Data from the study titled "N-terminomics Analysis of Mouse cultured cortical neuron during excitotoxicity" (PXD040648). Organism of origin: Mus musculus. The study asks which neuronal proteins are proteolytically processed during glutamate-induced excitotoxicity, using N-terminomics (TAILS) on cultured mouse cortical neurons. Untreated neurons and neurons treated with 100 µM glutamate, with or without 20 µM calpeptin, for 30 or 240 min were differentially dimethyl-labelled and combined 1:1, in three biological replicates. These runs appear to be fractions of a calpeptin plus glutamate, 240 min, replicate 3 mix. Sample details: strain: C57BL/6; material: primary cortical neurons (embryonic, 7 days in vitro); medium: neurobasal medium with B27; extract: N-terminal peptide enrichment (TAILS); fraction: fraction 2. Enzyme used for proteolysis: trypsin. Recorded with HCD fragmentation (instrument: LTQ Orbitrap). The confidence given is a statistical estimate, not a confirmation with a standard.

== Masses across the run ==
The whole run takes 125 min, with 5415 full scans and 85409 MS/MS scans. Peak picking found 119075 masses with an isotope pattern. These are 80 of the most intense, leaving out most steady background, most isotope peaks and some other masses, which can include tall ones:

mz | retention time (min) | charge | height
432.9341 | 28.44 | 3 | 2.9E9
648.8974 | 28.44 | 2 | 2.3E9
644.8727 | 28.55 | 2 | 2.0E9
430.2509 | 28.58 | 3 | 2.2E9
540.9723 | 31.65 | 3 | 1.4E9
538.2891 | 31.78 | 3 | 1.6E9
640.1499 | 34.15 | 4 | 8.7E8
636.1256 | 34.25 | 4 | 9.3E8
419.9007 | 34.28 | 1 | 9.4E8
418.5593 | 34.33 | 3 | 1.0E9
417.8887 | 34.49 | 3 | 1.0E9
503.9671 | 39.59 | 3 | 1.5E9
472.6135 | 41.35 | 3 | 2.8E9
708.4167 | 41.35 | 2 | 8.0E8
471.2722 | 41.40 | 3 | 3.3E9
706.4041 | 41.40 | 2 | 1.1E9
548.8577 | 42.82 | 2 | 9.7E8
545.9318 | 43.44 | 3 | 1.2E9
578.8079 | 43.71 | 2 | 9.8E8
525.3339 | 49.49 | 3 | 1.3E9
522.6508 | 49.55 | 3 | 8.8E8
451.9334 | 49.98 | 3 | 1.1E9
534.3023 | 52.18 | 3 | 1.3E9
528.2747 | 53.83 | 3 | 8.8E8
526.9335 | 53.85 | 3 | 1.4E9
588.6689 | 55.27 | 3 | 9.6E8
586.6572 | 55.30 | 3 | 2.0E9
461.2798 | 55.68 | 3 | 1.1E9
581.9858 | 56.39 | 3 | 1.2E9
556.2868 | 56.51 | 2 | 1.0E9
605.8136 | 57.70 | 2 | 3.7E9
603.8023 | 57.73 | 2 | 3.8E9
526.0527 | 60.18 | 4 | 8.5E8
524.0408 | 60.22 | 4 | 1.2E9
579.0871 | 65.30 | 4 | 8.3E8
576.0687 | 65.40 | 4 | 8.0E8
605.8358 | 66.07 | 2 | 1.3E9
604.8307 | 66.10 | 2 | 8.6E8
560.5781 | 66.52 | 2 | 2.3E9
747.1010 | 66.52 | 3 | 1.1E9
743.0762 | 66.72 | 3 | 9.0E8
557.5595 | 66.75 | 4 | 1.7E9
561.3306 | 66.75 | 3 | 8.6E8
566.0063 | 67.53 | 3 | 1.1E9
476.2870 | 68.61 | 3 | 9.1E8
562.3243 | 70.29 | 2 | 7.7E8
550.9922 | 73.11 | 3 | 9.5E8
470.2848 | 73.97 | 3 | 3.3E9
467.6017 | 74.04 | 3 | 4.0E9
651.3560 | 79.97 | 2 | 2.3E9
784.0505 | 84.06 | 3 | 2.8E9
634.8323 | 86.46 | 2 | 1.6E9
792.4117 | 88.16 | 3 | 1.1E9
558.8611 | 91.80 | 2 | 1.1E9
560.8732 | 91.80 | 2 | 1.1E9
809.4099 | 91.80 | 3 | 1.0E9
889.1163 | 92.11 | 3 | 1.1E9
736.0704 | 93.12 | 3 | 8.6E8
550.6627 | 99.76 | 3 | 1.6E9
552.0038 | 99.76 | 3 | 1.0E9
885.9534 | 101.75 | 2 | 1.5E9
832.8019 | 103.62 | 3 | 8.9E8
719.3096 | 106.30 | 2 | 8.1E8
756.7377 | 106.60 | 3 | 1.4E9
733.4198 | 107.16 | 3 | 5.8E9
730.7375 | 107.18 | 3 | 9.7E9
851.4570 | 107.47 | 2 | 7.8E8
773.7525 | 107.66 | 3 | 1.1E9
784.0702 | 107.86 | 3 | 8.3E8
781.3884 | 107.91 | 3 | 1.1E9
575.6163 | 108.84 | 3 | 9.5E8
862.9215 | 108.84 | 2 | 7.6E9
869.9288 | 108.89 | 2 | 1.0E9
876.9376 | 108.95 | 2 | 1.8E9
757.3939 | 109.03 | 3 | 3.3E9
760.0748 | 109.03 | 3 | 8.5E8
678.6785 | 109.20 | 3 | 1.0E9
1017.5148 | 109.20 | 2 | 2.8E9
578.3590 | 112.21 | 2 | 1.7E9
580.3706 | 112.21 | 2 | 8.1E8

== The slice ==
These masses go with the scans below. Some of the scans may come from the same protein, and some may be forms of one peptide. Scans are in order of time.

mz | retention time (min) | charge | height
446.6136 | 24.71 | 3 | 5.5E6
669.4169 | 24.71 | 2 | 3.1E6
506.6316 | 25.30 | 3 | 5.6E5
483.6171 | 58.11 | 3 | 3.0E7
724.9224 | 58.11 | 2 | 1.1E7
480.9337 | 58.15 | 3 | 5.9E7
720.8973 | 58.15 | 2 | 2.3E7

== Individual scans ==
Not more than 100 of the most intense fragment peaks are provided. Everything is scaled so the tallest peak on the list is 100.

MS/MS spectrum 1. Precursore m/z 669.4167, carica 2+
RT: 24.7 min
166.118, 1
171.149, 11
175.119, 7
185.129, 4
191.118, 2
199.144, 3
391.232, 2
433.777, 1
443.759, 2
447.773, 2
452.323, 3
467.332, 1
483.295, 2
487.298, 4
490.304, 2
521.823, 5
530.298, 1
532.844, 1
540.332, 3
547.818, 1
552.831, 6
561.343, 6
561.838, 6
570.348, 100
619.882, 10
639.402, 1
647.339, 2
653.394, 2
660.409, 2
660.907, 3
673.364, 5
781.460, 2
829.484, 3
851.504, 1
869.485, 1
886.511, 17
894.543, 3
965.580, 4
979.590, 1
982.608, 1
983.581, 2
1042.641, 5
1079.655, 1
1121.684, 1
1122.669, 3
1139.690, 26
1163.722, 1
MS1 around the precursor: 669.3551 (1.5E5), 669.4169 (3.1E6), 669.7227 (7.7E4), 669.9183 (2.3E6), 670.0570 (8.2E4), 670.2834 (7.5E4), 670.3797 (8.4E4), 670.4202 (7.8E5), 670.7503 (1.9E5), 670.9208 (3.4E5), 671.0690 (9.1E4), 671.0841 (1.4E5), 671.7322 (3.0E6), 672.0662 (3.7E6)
Rank 1: VVPK[Dimethyl]GK[Dimethyl]GEQIAR
ID confidence: highly likely
Other candidates: none
Source protein: Ras-related protein Rab-10 (Rab10, P61027)
Matched peaks: y1 = 175.119, y4 = 487.298, y6 = 673.364, y7 = 829.484, y8 = 886.511, y8 2+ = 443.759, y9 = 1042.641, y9 2+ = 521.823, y10 = 1139.690, y10 2+ = 570.348, y11 2+ = 619.882, b2 = 199.144, b4 = 452.323, b9 = 979.590, b9 2+ = 490.304, b11 = 1163.722, y8-NH3 = 869.485, y10-H2O = 1121.684, y10-NH3 = 1122.669, y10-H2O 2+ = 561.343, y10-NH3 2+ = 561.838, a2 = 171.149, precursor-H2O 2+ = 660.409, precursor-NH3 2+ = 660.907, int(IA) = 185.129, int(PK[Dimethyl]GK[Dimethyl]) = 467.332, int(PK[Dimethyl]GK[Dimethyl]GE) = 653.394

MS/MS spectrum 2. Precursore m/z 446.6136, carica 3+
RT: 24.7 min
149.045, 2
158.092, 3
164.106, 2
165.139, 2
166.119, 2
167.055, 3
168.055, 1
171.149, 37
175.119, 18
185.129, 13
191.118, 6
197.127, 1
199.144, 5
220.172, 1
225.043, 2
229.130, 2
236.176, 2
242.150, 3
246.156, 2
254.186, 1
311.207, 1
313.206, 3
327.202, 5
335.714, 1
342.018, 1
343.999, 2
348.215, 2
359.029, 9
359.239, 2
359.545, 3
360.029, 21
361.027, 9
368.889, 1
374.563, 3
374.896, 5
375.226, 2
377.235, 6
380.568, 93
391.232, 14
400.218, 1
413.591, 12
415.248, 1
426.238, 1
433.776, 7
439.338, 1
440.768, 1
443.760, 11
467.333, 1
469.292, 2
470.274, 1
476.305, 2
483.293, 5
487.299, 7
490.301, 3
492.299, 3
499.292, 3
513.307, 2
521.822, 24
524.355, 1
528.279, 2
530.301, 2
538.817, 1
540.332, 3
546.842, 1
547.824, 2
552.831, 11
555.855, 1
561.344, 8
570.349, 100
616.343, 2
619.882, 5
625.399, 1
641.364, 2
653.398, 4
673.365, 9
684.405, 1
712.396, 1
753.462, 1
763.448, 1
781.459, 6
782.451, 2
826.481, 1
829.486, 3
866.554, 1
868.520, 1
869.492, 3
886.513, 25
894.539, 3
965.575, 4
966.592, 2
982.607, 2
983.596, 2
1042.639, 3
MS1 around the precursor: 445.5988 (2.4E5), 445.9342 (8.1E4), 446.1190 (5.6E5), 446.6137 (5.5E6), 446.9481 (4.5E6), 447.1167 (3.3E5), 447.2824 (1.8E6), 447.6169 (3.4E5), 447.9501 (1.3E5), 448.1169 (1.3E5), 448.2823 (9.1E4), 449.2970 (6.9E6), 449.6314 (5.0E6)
Same neutral mass as scan 1, in a different charge state and at about the same time. Recurring here: scan 1's y6, y7, y8, y8 2+, y9, y9 2+, y10 2+ and y11 2+.
Rank 1: VVPK[Dimethyl]GK[Dimethyl]GEQIAR
ID confidence: highly likely
Other candidates: none
Source protein: Ras-related protein Rab-10 (Rab10, P61027)
Matched peaks: y1 = 175.119, y2 = 246.156, y3 = 359.239, y4 = 487.299, y5 = 616.343, y6 = 673.365, y7 = 829.486, y7 2+ = 415.248, y8 = 886.513, y8 2+ = 443.760, y9 = 1042.639, y9 2+ = 521.822, y9 3+ = 348.215, y10 2+ = 570.349, y10 3+ = 380.568, y11 2+ = 619.882, y11 3+ = 413.591, b2 = 199.144, b9 2+ = 490.301, b10 2+ = 546.842, y1-NH3 = 158.092, y2-NH3 = 229.130, y4-H2O = 469.292, y4-NH3 = 470.274, y8-NH3 = 869.492, y9-NH3 2+ = 513.307, y10-H2O 2+ = 561.344, a2 = 171.149, int(IA) = 185.129, int(VP) = 197.127, int(QI) = 242.150, int(PK[Dimethyl]) = 254.186, int(PK[Dimethyl]G) = 311.207, int(GK[Dimethyl]GE) = 400.218, int(PK[Dimethyl]GK[Dimethyl]) = 467.333, int(PK[Dimethyl]GK[Dimethyl]G) = 524.355, int(PK[Dimethyl]GK[Dimethyl]GE) = 653.398

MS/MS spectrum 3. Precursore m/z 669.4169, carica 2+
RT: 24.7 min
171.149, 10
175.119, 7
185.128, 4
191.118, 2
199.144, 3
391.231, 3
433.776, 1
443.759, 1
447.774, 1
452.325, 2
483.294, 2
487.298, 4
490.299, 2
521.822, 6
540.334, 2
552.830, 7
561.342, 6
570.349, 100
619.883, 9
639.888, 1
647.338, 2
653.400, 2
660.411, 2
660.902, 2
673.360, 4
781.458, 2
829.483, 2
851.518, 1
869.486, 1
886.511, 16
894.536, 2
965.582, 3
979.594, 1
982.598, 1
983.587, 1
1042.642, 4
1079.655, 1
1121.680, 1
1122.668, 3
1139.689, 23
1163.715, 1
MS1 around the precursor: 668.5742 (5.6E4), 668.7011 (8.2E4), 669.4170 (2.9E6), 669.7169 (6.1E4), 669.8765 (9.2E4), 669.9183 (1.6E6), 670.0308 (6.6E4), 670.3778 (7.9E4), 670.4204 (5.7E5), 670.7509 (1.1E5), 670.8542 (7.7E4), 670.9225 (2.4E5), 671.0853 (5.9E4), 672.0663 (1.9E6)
Same neutral mass as scan 2, in a different charge state and at about the same time. Recurring here: scan 2's y6, y7, y8, y8 2+, y9, y9 2+, y10 2+ and y11 2+.
Rank 1: VVPK[Dimethyl]GK[Dimethyl]GEQIAR
ID confidence: highly likely
Other candidates: none
Source protein: Ras-related protein Rab-10 (Rab10, P61027)
Matched peaks: y1 = 175.119, y4 = 487.298, y6 = 673.360, y7 = 829.483, y8 = 886.511, y8 2+ = 443.759, y9 = 1042.642, y9 2+ = 521.822, y10 = 1139.689, y10 2+ = 570.349, y11 2+ = 619.883, b2 = 199.144, b4 = 452.325, b9 = 979.594, b9 2+ = 490.299, b11 = 1163.715, y8-NH3 = 869.486, y10-H2O = 1121.680, y10-NH3 = 1122.668, y10-H2O 2+ = 561.342, a2 = 171.149, precursor-H2O 2+ = 660.411, precursor-NH3 2+ = 660.902, int(IA) = 185.128, int(PK[Dimethyl]GK[Dimethyl]GE) = 653.400

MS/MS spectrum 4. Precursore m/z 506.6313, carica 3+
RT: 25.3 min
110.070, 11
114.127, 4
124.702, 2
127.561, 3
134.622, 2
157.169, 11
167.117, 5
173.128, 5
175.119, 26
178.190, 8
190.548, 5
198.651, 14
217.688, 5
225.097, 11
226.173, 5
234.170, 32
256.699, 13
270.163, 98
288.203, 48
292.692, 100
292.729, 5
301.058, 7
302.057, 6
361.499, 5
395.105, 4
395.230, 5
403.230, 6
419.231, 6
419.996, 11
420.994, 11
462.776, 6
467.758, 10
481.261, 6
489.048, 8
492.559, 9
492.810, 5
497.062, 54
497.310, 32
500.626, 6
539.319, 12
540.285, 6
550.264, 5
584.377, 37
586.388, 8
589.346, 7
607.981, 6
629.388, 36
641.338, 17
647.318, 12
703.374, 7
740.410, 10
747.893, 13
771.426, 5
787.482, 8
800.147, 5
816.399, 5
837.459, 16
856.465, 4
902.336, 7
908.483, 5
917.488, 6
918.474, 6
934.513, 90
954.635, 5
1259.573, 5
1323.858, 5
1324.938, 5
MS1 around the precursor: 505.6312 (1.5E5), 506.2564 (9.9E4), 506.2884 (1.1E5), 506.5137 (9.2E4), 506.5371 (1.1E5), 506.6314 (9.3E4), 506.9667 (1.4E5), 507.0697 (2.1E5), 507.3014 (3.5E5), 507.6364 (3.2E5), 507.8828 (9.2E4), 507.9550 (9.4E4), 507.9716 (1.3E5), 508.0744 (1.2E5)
Rank 1: [Dimethyl]-K[Dimethyl]K[Dimethyl]QDPPVTHDLR
ID confidence: highly likely
Other candidates: none
Source protein: DnaJ homolog subfamily B member 1 (Dnajb1, Q9QYJ3)
Matched peaks: y1 = 175.119, y2 = 288.203, y3 = 403.230, y4 = 540.285, y5 = 641.338, y6 = 740.410, y7 = 837.459, y7 2+ = 419.231, y8 = 934.513, y8 2+ = 467.758, b4 = 584.377, b4 2+ = 292.692, y8-NH3 = 917.488, b3-H2O 2+ = 226.173, a1 = 157.169, precursor-H2O 3+ = 500.626, int(PPVT) = 395.230, int(PVTHD) = 550.264, int(PPVTHD) = 647.318, H immonium = 110.070

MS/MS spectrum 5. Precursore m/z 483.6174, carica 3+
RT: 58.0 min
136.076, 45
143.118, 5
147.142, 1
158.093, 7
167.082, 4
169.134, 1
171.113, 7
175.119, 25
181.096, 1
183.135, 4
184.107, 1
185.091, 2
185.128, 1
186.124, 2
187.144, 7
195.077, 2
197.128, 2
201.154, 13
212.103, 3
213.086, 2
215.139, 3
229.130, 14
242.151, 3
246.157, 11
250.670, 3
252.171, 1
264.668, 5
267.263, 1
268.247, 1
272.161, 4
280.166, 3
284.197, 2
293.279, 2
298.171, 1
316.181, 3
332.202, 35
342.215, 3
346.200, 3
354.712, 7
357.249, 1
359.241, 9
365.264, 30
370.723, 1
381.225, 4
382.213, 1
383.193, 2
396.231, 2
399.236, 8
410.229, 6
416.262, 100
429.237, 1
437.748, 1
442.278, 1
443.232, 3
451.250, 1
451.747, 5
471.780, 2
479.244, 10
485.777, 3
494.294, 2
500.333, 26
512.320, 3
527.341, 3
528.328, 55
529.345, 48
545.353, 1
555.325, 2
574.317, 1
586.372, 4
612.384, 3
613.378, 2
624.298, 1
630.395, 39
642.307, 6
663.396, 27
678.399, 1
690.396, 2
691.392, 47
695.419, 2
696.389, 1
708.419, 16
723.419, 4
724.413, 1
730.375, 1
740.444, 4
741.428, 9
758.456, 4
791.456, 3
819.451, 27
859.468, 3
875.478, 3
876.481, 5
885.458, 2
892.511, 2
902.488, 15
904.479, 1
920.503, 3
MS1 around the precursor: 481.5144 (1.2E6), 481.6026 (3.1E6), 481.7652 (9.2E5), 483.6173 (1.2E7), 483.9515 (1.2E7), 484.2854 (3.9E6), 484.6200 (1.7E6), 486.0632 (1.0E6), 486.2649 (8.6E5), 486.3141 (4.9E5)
Rank 1: [Dimethyl:2H(4)]-GK[Dimethyl:2H(4)]DYYQTLGLAR
ID confidence: highly likely
Other candidates: none
Source protein: DnaJ homolog subfamily B member 1 (Dnajb1, Q9QYJ3)
Matched peaks: y1 = 175.119, y2 = 246.157, y3 = 359.241, y4 = 416.262, y5 = 529.345, y6 = 630.395, y7 = 758.456, b3 = 365.264, b3 2+ = 183.135, b4 = 528.328, b4 2+ = 264.668, b5 = 691.392, b5 2+ = 346.200, b6 = 819.451, b6 2+ = 410.229, b7 = 920.503, y1-NH3 = 158.093, y2-NH3 = 229.130, y3-NH3 = 342.215, y4-NH3 = 399.236, y5-NH3 = 512.320, y6-H2O = 612.384, y7-H2O = 740.444, y7-NH3 = 741.428, y7-H2O 2+ = 370.723, b7-H2O = 902.488, b7-H2O 2+ = 451.747, a4 = 500.333, a5 = 663.396, a6 = 791.456, int(LG-CO) = 143.118, int(LG) = 171.113, int(LA) = 185.128, int(TL-CO) = 187.144, int(TL-H2O) = 197.128, int(TL) = 215.139, int(GLA) = 242.151, int(TLG) = 272.161, int(LGL) = 284.197, Y immonium = 136.076

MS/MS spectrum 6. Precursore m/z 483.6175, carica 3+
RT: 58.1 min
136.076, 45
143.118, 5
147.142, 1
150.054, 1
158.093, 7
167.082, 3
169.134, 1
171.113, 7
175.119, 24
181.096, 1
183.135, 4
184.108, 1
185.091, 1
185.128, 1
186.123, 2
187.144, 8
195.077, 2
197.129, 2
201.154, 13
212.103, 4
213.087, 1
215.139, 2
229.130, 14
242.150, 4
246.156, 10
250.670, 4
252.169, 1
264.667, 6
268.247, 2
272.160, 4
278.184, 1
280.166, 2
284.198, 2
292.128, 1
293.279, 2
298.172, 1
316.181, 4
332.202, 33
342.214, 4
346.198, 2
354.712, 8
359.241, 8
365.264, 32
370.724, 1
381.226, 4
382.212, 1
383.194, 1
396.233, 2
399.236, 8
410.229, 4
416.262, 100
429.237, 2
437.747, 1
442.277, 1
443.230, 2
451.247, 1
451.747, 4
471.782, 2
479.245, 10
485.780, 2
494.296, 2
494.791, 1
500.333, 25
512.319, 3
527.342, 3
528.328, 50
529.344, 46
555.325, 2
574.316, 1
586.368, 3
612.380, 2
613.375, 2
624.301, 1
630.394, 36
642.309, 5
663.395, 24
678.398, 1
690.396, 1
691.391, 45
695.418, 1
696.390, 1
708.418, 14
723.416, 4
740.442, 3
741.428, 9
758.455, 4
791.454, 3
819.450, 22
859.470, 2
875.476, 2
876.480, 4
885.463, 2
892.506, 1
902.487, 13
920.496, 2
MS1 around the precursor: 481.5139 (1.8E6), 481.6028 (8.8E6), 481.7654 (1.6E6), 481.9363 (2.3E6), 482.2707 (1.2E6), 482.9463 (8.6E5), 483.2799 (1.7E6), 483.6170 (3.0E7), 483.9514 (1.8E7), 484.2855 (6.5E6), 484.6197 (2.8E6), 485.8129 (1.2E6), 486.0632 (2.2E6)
Same precursor as scan 5 and at about the same time. Shared peaks include scan 5's b7, y1, y2, y3, y4, y5, y6 and y7.
Rank 1: [Dimethyl:2H(4)]-GK[Dimethyl:2H(4)]DYYQTLGLAR
ID confidence: highly likely
Other candidates: none
Source protein: DnaJ homolog subfamily B member 1 (Dnajb1, Q9QYJ3)
Matched peaks: y1 = 175.119, y2 = 246.156, y3 = 359.241, y4 = 416.262, y5 = 529.344, y6 = 630.394, y7 = 758.455, b3 = 365.264, b3 2+ = 183.135, b4 = 528.328, b4 2+ = 264.667, b5 = 691.391, b5 2+ = 346.198, b6 = 819.450, b6 2+ = 410.229, b7 = 920.496, y1-NH3 = 158.093, y2-NH3 = 229.130, y3-NH3 = 342.214, y4-NH3 = 399.236, y5-NH3 = 512.319, y6-H2O = 612.380, y7-H2O = 740.442, y7-NH3 = 741.428, y7-H2O 2+ = 370.724, b7-H2O = 902.487, b7-H2O 2+ = 451.747, a4 = 500.333, a5 = 663.395, a6 = 791.454, a7 = 892.506, int(LG-CO) = 143.118, int(LG) = 171.113, int(LA) = 185.128, int(TL-CO) = 187.144, int(TL-H2O) = 197.129, int(TL) = 215.139, int(GLA) = 242.150, int(TLG) = 272.160, int(LGL) = 284.198, int(YQ) = 292.128, Y immonium = 136.076

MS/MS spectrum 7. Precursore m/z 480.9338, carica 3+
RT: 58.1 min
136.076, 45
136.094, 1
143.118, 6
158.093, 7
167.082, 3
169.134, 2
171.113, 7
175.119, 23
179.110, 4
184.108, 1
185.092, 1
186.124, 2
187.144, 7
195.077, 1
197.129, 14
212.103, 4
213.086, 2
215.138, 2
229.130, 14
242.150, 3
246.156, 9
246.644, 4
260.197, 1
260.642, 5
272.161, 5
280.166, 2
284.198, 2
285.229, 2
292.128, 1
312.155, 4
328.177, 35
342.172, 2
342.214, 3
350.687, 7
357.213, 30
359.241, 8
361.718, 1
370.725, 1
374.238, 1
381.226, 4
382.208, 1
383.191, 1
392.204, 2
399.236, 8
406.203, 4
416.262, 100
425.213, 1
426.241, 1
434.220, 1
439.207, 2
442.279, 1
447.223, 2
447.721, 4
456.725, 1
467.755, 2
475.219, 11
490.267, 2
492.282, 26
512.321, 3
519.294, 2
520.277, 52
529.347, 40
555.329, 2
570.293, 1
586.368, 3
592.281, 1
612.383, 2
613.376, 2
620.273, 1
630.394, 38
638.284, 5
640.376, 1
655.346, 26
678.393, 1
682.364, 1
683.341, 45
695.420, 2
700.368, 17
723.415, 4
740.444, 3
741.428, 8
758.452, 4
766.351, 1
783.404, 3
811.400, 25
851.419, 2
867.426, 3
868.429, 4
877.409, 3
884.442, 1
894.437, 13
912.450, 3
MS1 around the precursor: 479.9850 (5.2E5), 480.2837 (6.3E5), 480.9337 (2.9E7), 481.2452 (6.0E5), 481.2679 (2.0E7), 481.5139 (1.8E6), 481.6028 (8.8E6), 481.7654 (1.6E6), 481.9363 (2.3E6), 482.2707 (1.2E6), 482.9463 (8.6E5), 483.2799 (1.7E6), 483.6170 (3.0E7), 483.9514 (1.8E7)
Relative to scan 5, this peptide measures about 8.05 Da lighter. The peaks in common include scan 5's y1, y2, y3, y4, y5, y6 and y7. Moved by the same mass, divided by the ion's charge: scan 5's b3 to 357.213, b3 2+ to 179.110, b4 to 520.277, b4 2+ to 260.642, b5 to 683.341.
Rank 1: [Dimethyl]-GK[Dimethyl]DYYQTLGLAR
ID confidence: highly likely
Other candidates: none
Source protein: DnaJ homolog subfamily B member 1 (Dnajb1, Q9QYJ3)
Matched peaks: y1 = 175.119, y2 = 246.156, y3 = 359.241, y4 = 416.262, y5 = 529.347, y6 = 630.394, y7 = 758.452, b3 = 357.213, b3 2+ = 179.110, b4 = 520.277, b4 2+ = 260.642, b5 = 683.341, b5 2+ = 342.172, b6 = 811.400, b6 2+ = 406.203, b7 = 912.450, b7 2+ = 456.725, y1-NH3 = 158.093, y2-NH3 = 229.130, y3-NH3 = 342.214, y4-NH3 = 399.236, y5-NH3 = 512.321, y6-H2O = 612.383, y7-H2O = 740.444, y7-NH3 = 741.428, y7-H2O 2+ = 370.725, b7-H2O = 894.437, b7-H2O 2+ = 447.721, a4 = 492.282, a5 = 655.346, a6 = 783.404, int(LG-CO) = 143.118, int(LG) = 171.113, int(TL-CO) = 187.144, int(TL-H2O) = 197.129, int(TL) = 215.138, int(GLA) = 242.150, int(K[Dimethyl]D) = 272.161, int(LGL) = 284.198, int(YQ) = 292.128, Y immonium = 136.076

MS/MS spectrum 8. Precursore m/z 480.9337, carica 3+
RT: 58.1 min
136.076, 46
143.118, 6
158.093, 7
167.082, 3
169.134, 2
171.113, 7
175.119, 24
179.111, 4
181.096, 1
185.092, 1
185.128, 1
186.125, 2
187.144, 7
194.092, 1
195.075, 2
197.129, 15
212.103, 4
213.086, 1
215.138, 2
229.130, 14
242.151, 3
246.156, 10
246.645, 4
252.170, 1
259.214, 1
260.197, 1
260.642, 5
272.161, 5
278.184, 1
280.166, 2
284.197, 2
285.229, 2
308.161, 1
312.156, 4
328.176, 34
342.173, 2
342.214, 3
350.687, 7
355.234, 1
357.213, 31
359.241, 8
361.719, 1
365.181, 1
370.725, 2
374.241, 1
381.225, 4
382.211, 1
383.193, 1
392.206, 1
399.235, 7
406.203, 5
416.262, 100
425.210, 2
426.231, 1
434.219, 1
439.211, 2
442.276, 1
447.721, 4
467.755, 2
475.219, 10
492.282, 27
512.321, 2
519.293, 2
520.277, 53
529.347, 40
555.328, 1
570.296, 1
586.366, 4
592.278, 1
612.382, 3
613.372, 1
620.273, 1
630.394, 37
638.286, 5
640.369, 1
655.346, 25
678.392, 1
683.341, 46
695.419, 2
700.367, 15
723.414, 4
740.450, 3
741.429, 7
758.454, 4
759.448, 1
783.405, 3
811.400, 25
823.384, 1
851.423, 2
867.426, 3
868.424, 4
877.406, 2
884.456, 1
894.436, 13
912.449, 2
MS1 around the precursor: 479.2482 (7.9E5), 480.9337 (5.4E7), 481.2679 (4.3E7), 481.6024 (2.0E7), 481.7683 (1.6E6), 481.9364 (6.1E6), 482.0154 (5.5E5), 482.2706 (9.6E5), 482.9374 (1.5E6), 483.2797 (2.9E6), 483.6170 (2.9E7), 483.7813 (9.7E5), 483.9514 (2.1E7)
Same precursor as scan 7 and at about the same time. The peaks in common include scan 7's b7, y1, y2, y3, y4, y5, y6 and y7.
Rank 1: [Dimethyl]-GK[Dimethyl]DYYQTLGLAR
ID confidence: highly likely
Other candidates: none
Source protein: DnaJ homolog subfamily B member 1 (Dnajb1, Q9QYJ3)
Matched peaks: y1 = 175.119, y2 = 246.156, y3 = 359.241, y4 = 416.262, y5 = 529.347, y6 = 630.394, y7 = 758.454, b3 = 357.213, b3 2+ = 179.111, b4 = 520.277, b4 2+ = 260.642, b5 = 683.341, b5 2+ = 342.173, b6 = 811.400, b6 2+ = 406.203, b7 = 912.449, y1-NH3 = 158.093, y2-NH3 = 229.130, y3-NH3 = 342.214, y4-NH3 = 399.235, y5-NH3 = 512.321, y6-H2O = 612.382, y6-NH3 = 613.372, y7-NH3 = 741.429, y7-H2O 2+ = 370.725, b7-H2O = 894.436, b7-H2O 2+ = 447.721, a4 = 492.282, a5 = 655.346, a6 = 783.405, a7 = 884.456, int(LG-CO) = 143.118, int(LG) = 171.113, int(LA) = 185.128, int(TL-CO) = 187.144, int(TL-H2O) = 197.129, int(TL) = 215.138, int(GLA) = 242.151, int(K[Dimethyl]D) = 272.161, int(LGL) = 284.197, int(LGLA) = 355.234, Y immonium = 136.076

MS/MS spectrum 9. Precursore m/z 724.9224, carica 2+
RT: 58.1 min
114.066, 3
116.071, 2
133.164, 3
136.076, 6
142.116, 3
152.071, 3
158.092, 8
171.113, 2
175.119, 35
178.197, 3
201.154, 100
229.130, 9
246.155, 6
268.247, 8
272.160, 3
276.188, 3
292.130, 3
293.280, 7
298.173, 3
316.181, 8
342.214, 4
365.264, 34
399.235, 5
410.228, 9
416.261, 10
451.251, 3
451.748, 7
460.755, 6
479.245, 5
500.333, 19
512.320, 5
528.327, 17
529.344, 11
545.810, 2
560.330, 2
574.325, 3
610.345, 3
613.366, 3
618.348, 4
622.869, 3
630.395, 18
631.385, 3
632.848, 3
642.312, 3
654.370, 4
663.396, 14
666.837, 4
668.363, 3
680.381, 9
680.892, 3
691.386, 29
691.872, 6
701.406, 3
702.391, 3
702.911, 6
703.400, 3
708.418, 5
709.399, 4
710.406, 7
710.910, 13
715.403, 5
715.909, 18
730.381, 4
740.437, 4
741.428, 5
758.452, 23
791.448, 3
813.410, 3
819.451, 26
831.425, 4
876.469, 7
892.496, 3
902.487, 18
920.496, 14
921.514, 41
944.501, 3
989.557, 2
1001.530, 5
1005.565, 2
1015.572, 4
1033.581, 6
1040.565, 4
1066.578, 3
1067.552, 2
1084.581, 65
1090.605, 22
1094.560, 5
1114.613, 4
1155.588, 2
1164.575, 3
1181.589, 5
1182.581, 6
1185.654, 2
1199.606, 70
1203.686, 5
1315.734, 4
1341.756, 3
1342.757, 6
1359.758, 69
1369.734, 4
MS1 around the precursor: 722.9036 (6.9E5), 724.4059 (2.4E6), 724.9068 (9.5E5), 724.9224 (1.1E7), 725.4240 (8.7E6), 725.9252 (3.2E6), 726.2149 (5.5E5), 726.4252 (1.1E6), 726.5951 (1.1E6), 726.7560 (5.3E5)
The same neutral mass as scan 5, in a different charge state and at about the same time. The peaks in common include scan 5's b6 2+, b7, y1, y2, y4, y5, y6 and y7.
Rank 1: [Dimethyl:2H(4)]-GK[Dimethyl:2H(4)]DYYQTLGLAR
ID confidence: highly likely
Other candidates: none
Source protein: DnaJ homolog subfamily B member 1 (Dnajb1, Q9QYJ3)
Matched peaks: y1 = 175.119, y2 = 246.155, y4 = 416.261, y5 = 529.344, y6 = 630.395, y7 = 758.452, y8 = 921.514, y9 = 1084.581, y10 = 1199.606, y11 = 1359.758, y11 2+ = 680.381, b3 = 365.264, b4 = 528.327, b5 = 691.386, b6 = 819.451, b6 2+ = 410.228, b7 = 920.496, b7 2+ = 460.755, b8 = 1033.581, b9 = 1090.605, b9 2+ = 545.810, b10 = 1203.686, y1-NH3 = 158.092, y2-NH3 = 229.130, y3-NH3 = 342.214, y4-NH3 = 399.235, y5-NH3 = 512.320, y6-NH3 = 613.366, y7-H2O = 740.437, y7-NH3 = 741.428, y9-H2O = 1066.578, y9-NH3 = 1067.552, y10-H2O = 1181.589, y10-NH3 = 1182.581, y11-H2O = 1341.756, b7-H2O = 902.487, b7-H2O 2+ = 451.748, b8-H2O = 1015.572, a4 = 500.333, a5 = 663.396, a7 = 892.496, precursor-H2O 2+ = 715.909, int(LG) = 171.113, int(TLG) = 272.160, int(K[Dimethyl:2H(4)]D) = 276.188, int(YQ) = 292.130, Y immonium = 136.076

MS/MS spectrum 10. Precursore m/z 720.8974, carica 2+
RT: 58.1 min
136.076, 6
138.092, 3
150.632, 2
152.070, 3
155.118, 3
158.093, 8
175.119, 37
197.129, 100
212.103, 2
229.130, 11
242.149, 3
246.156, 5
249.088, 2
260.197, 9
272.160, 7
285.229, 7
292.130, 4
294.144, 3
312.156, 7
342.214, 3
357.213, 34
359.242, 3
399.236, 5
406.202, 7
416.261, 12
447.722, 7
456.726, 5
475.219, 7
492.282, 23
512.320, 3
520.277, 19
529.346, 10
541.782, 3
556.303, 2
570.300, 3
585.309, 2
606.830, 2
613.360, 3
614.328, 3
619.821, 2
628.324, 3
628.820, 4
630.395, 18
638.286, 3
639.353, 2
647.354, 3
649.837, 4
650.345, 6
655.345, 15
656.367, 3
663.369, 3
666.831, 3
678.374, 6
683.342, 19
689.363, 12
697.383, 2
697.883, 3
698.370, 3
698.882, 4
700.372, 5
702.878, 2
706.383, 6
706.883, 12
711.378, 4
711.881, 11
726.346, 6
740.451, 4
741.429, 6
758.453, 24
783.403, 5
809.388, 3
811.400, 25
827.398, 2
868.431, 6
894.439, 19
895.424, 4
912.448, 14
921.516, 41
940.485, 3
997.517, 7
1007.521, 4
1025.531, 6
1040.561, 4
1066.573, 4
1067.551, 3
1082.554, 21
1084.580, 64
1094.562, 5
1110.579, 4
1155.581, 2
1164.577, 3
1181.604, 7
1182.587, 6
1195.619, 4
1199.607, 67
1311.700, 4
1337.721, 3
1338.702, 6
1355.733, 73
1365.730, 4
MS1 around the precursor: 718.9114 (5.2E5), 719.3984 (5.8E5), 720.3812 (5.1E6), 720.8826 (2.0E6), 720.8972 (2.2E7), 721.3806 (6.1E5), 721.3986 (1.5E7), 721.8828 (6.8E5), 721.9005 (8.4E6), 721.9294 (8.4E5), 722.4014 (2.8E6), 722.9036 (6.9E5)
The same neutral mass as scan 7, in a different charge state and at about the same time. Shared peaks include scan 7's b7 2+, y1, y2, y3, y4, y5, y6 and y7.
Rank 1: [Dimethyl]-GK[Dimethyl]DYYQTLGLAR
ID confidence: highly likely
Other candidates: none
Source protein: DnaJ homolog subfamily B member 1 (Dnajb1, Q9QYJ3)
Matched peaks: y1 = 175.119, y2 = 246.156, y3 = 359.242, y4 = 416.261, y5 = 529.346, y6 = 630.395, y7 = 758.453, y8 = 921.516, y9 = 1084.580, y10 = 1199.607, y11 = 1355.733, y11 2+ = 678.374, b3 = 357.213, b4 = 520.277, b5 = 683.342, b6 = 811.400, b6 2+ = 406.202, b7 = 912.448, b7 2+ = 456.726, b8 = 1025.531, b9 = 1082.554, b9 2+ = 541.782, y1-NH3 = 158.093, y2-NH3 = 229.130, y3-NH3 = 342.214, y4-NH3 = 399.236, y5-NH3 = 512.320, y7-NH3 = 741.429, y9-H2O = 1066.573, y9-NH3 = 1067.551, y10-H2O = 1181.604, y10-NH3 = 1182.587, y11-H2O = 1337.721, y11-NH3 = 1338.702, b7-H2O = 894.439, b7-NH3 = 895.424, b7-H2O 2+ = 447.722, b8-H2O = 1007.521, a4 = 492.282, a5 = 655.345, a6 = 783.403, int(GLA) = 242.149, int(K[Dimethyl]D) = 272.160, int(YQ) = 292.130, Y immonium = 136.076

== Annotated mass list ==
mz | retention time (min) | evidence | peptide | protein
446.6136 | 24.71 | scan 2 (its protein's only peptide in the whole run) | VVPK[Dimethyl]GK[Dimethyl]GEQIAR | Rab10 (rests on one peptide)
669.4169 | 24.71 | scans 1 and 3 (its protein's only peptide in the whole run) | VVPK[Dimethyl]GK[Dimethyl]GEQIAR | Rab10 (rests on one peptide)
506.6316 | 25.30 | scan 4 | [Dimethyl]-K[Dimethyl]K[Dimethyl]QDPPVTHDLR | Dnajb1
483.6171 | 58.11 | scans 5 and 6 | [Dimethyl:2H(4)]-GK[Dimethyl:2H(4)]DYYQTLGLAR | Dnajb1
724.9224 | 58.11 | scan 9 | [Dimethyl:2H(4)]-GK[Dimethyl:2H(4)]DYYQTLGLAR | Dnajb1
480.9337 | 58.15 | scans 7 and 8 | [Dimethyl]-GK[Dimethyl]DYYQTLGLAR | Dnajb1
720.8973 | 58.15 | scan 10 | [Dimethyl]-GK[Dimethyl]DYYQTLGLAR | Dnajb1

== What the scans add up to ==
- Scans 4, 5, 6, 7, 8, 9 and 10: 2 peptides of DnaJ homolog subfamily B member 1 (Dnajb1, Q9QYJ3). These scans cover residues 2-13 and 158-169 of its 340 residues.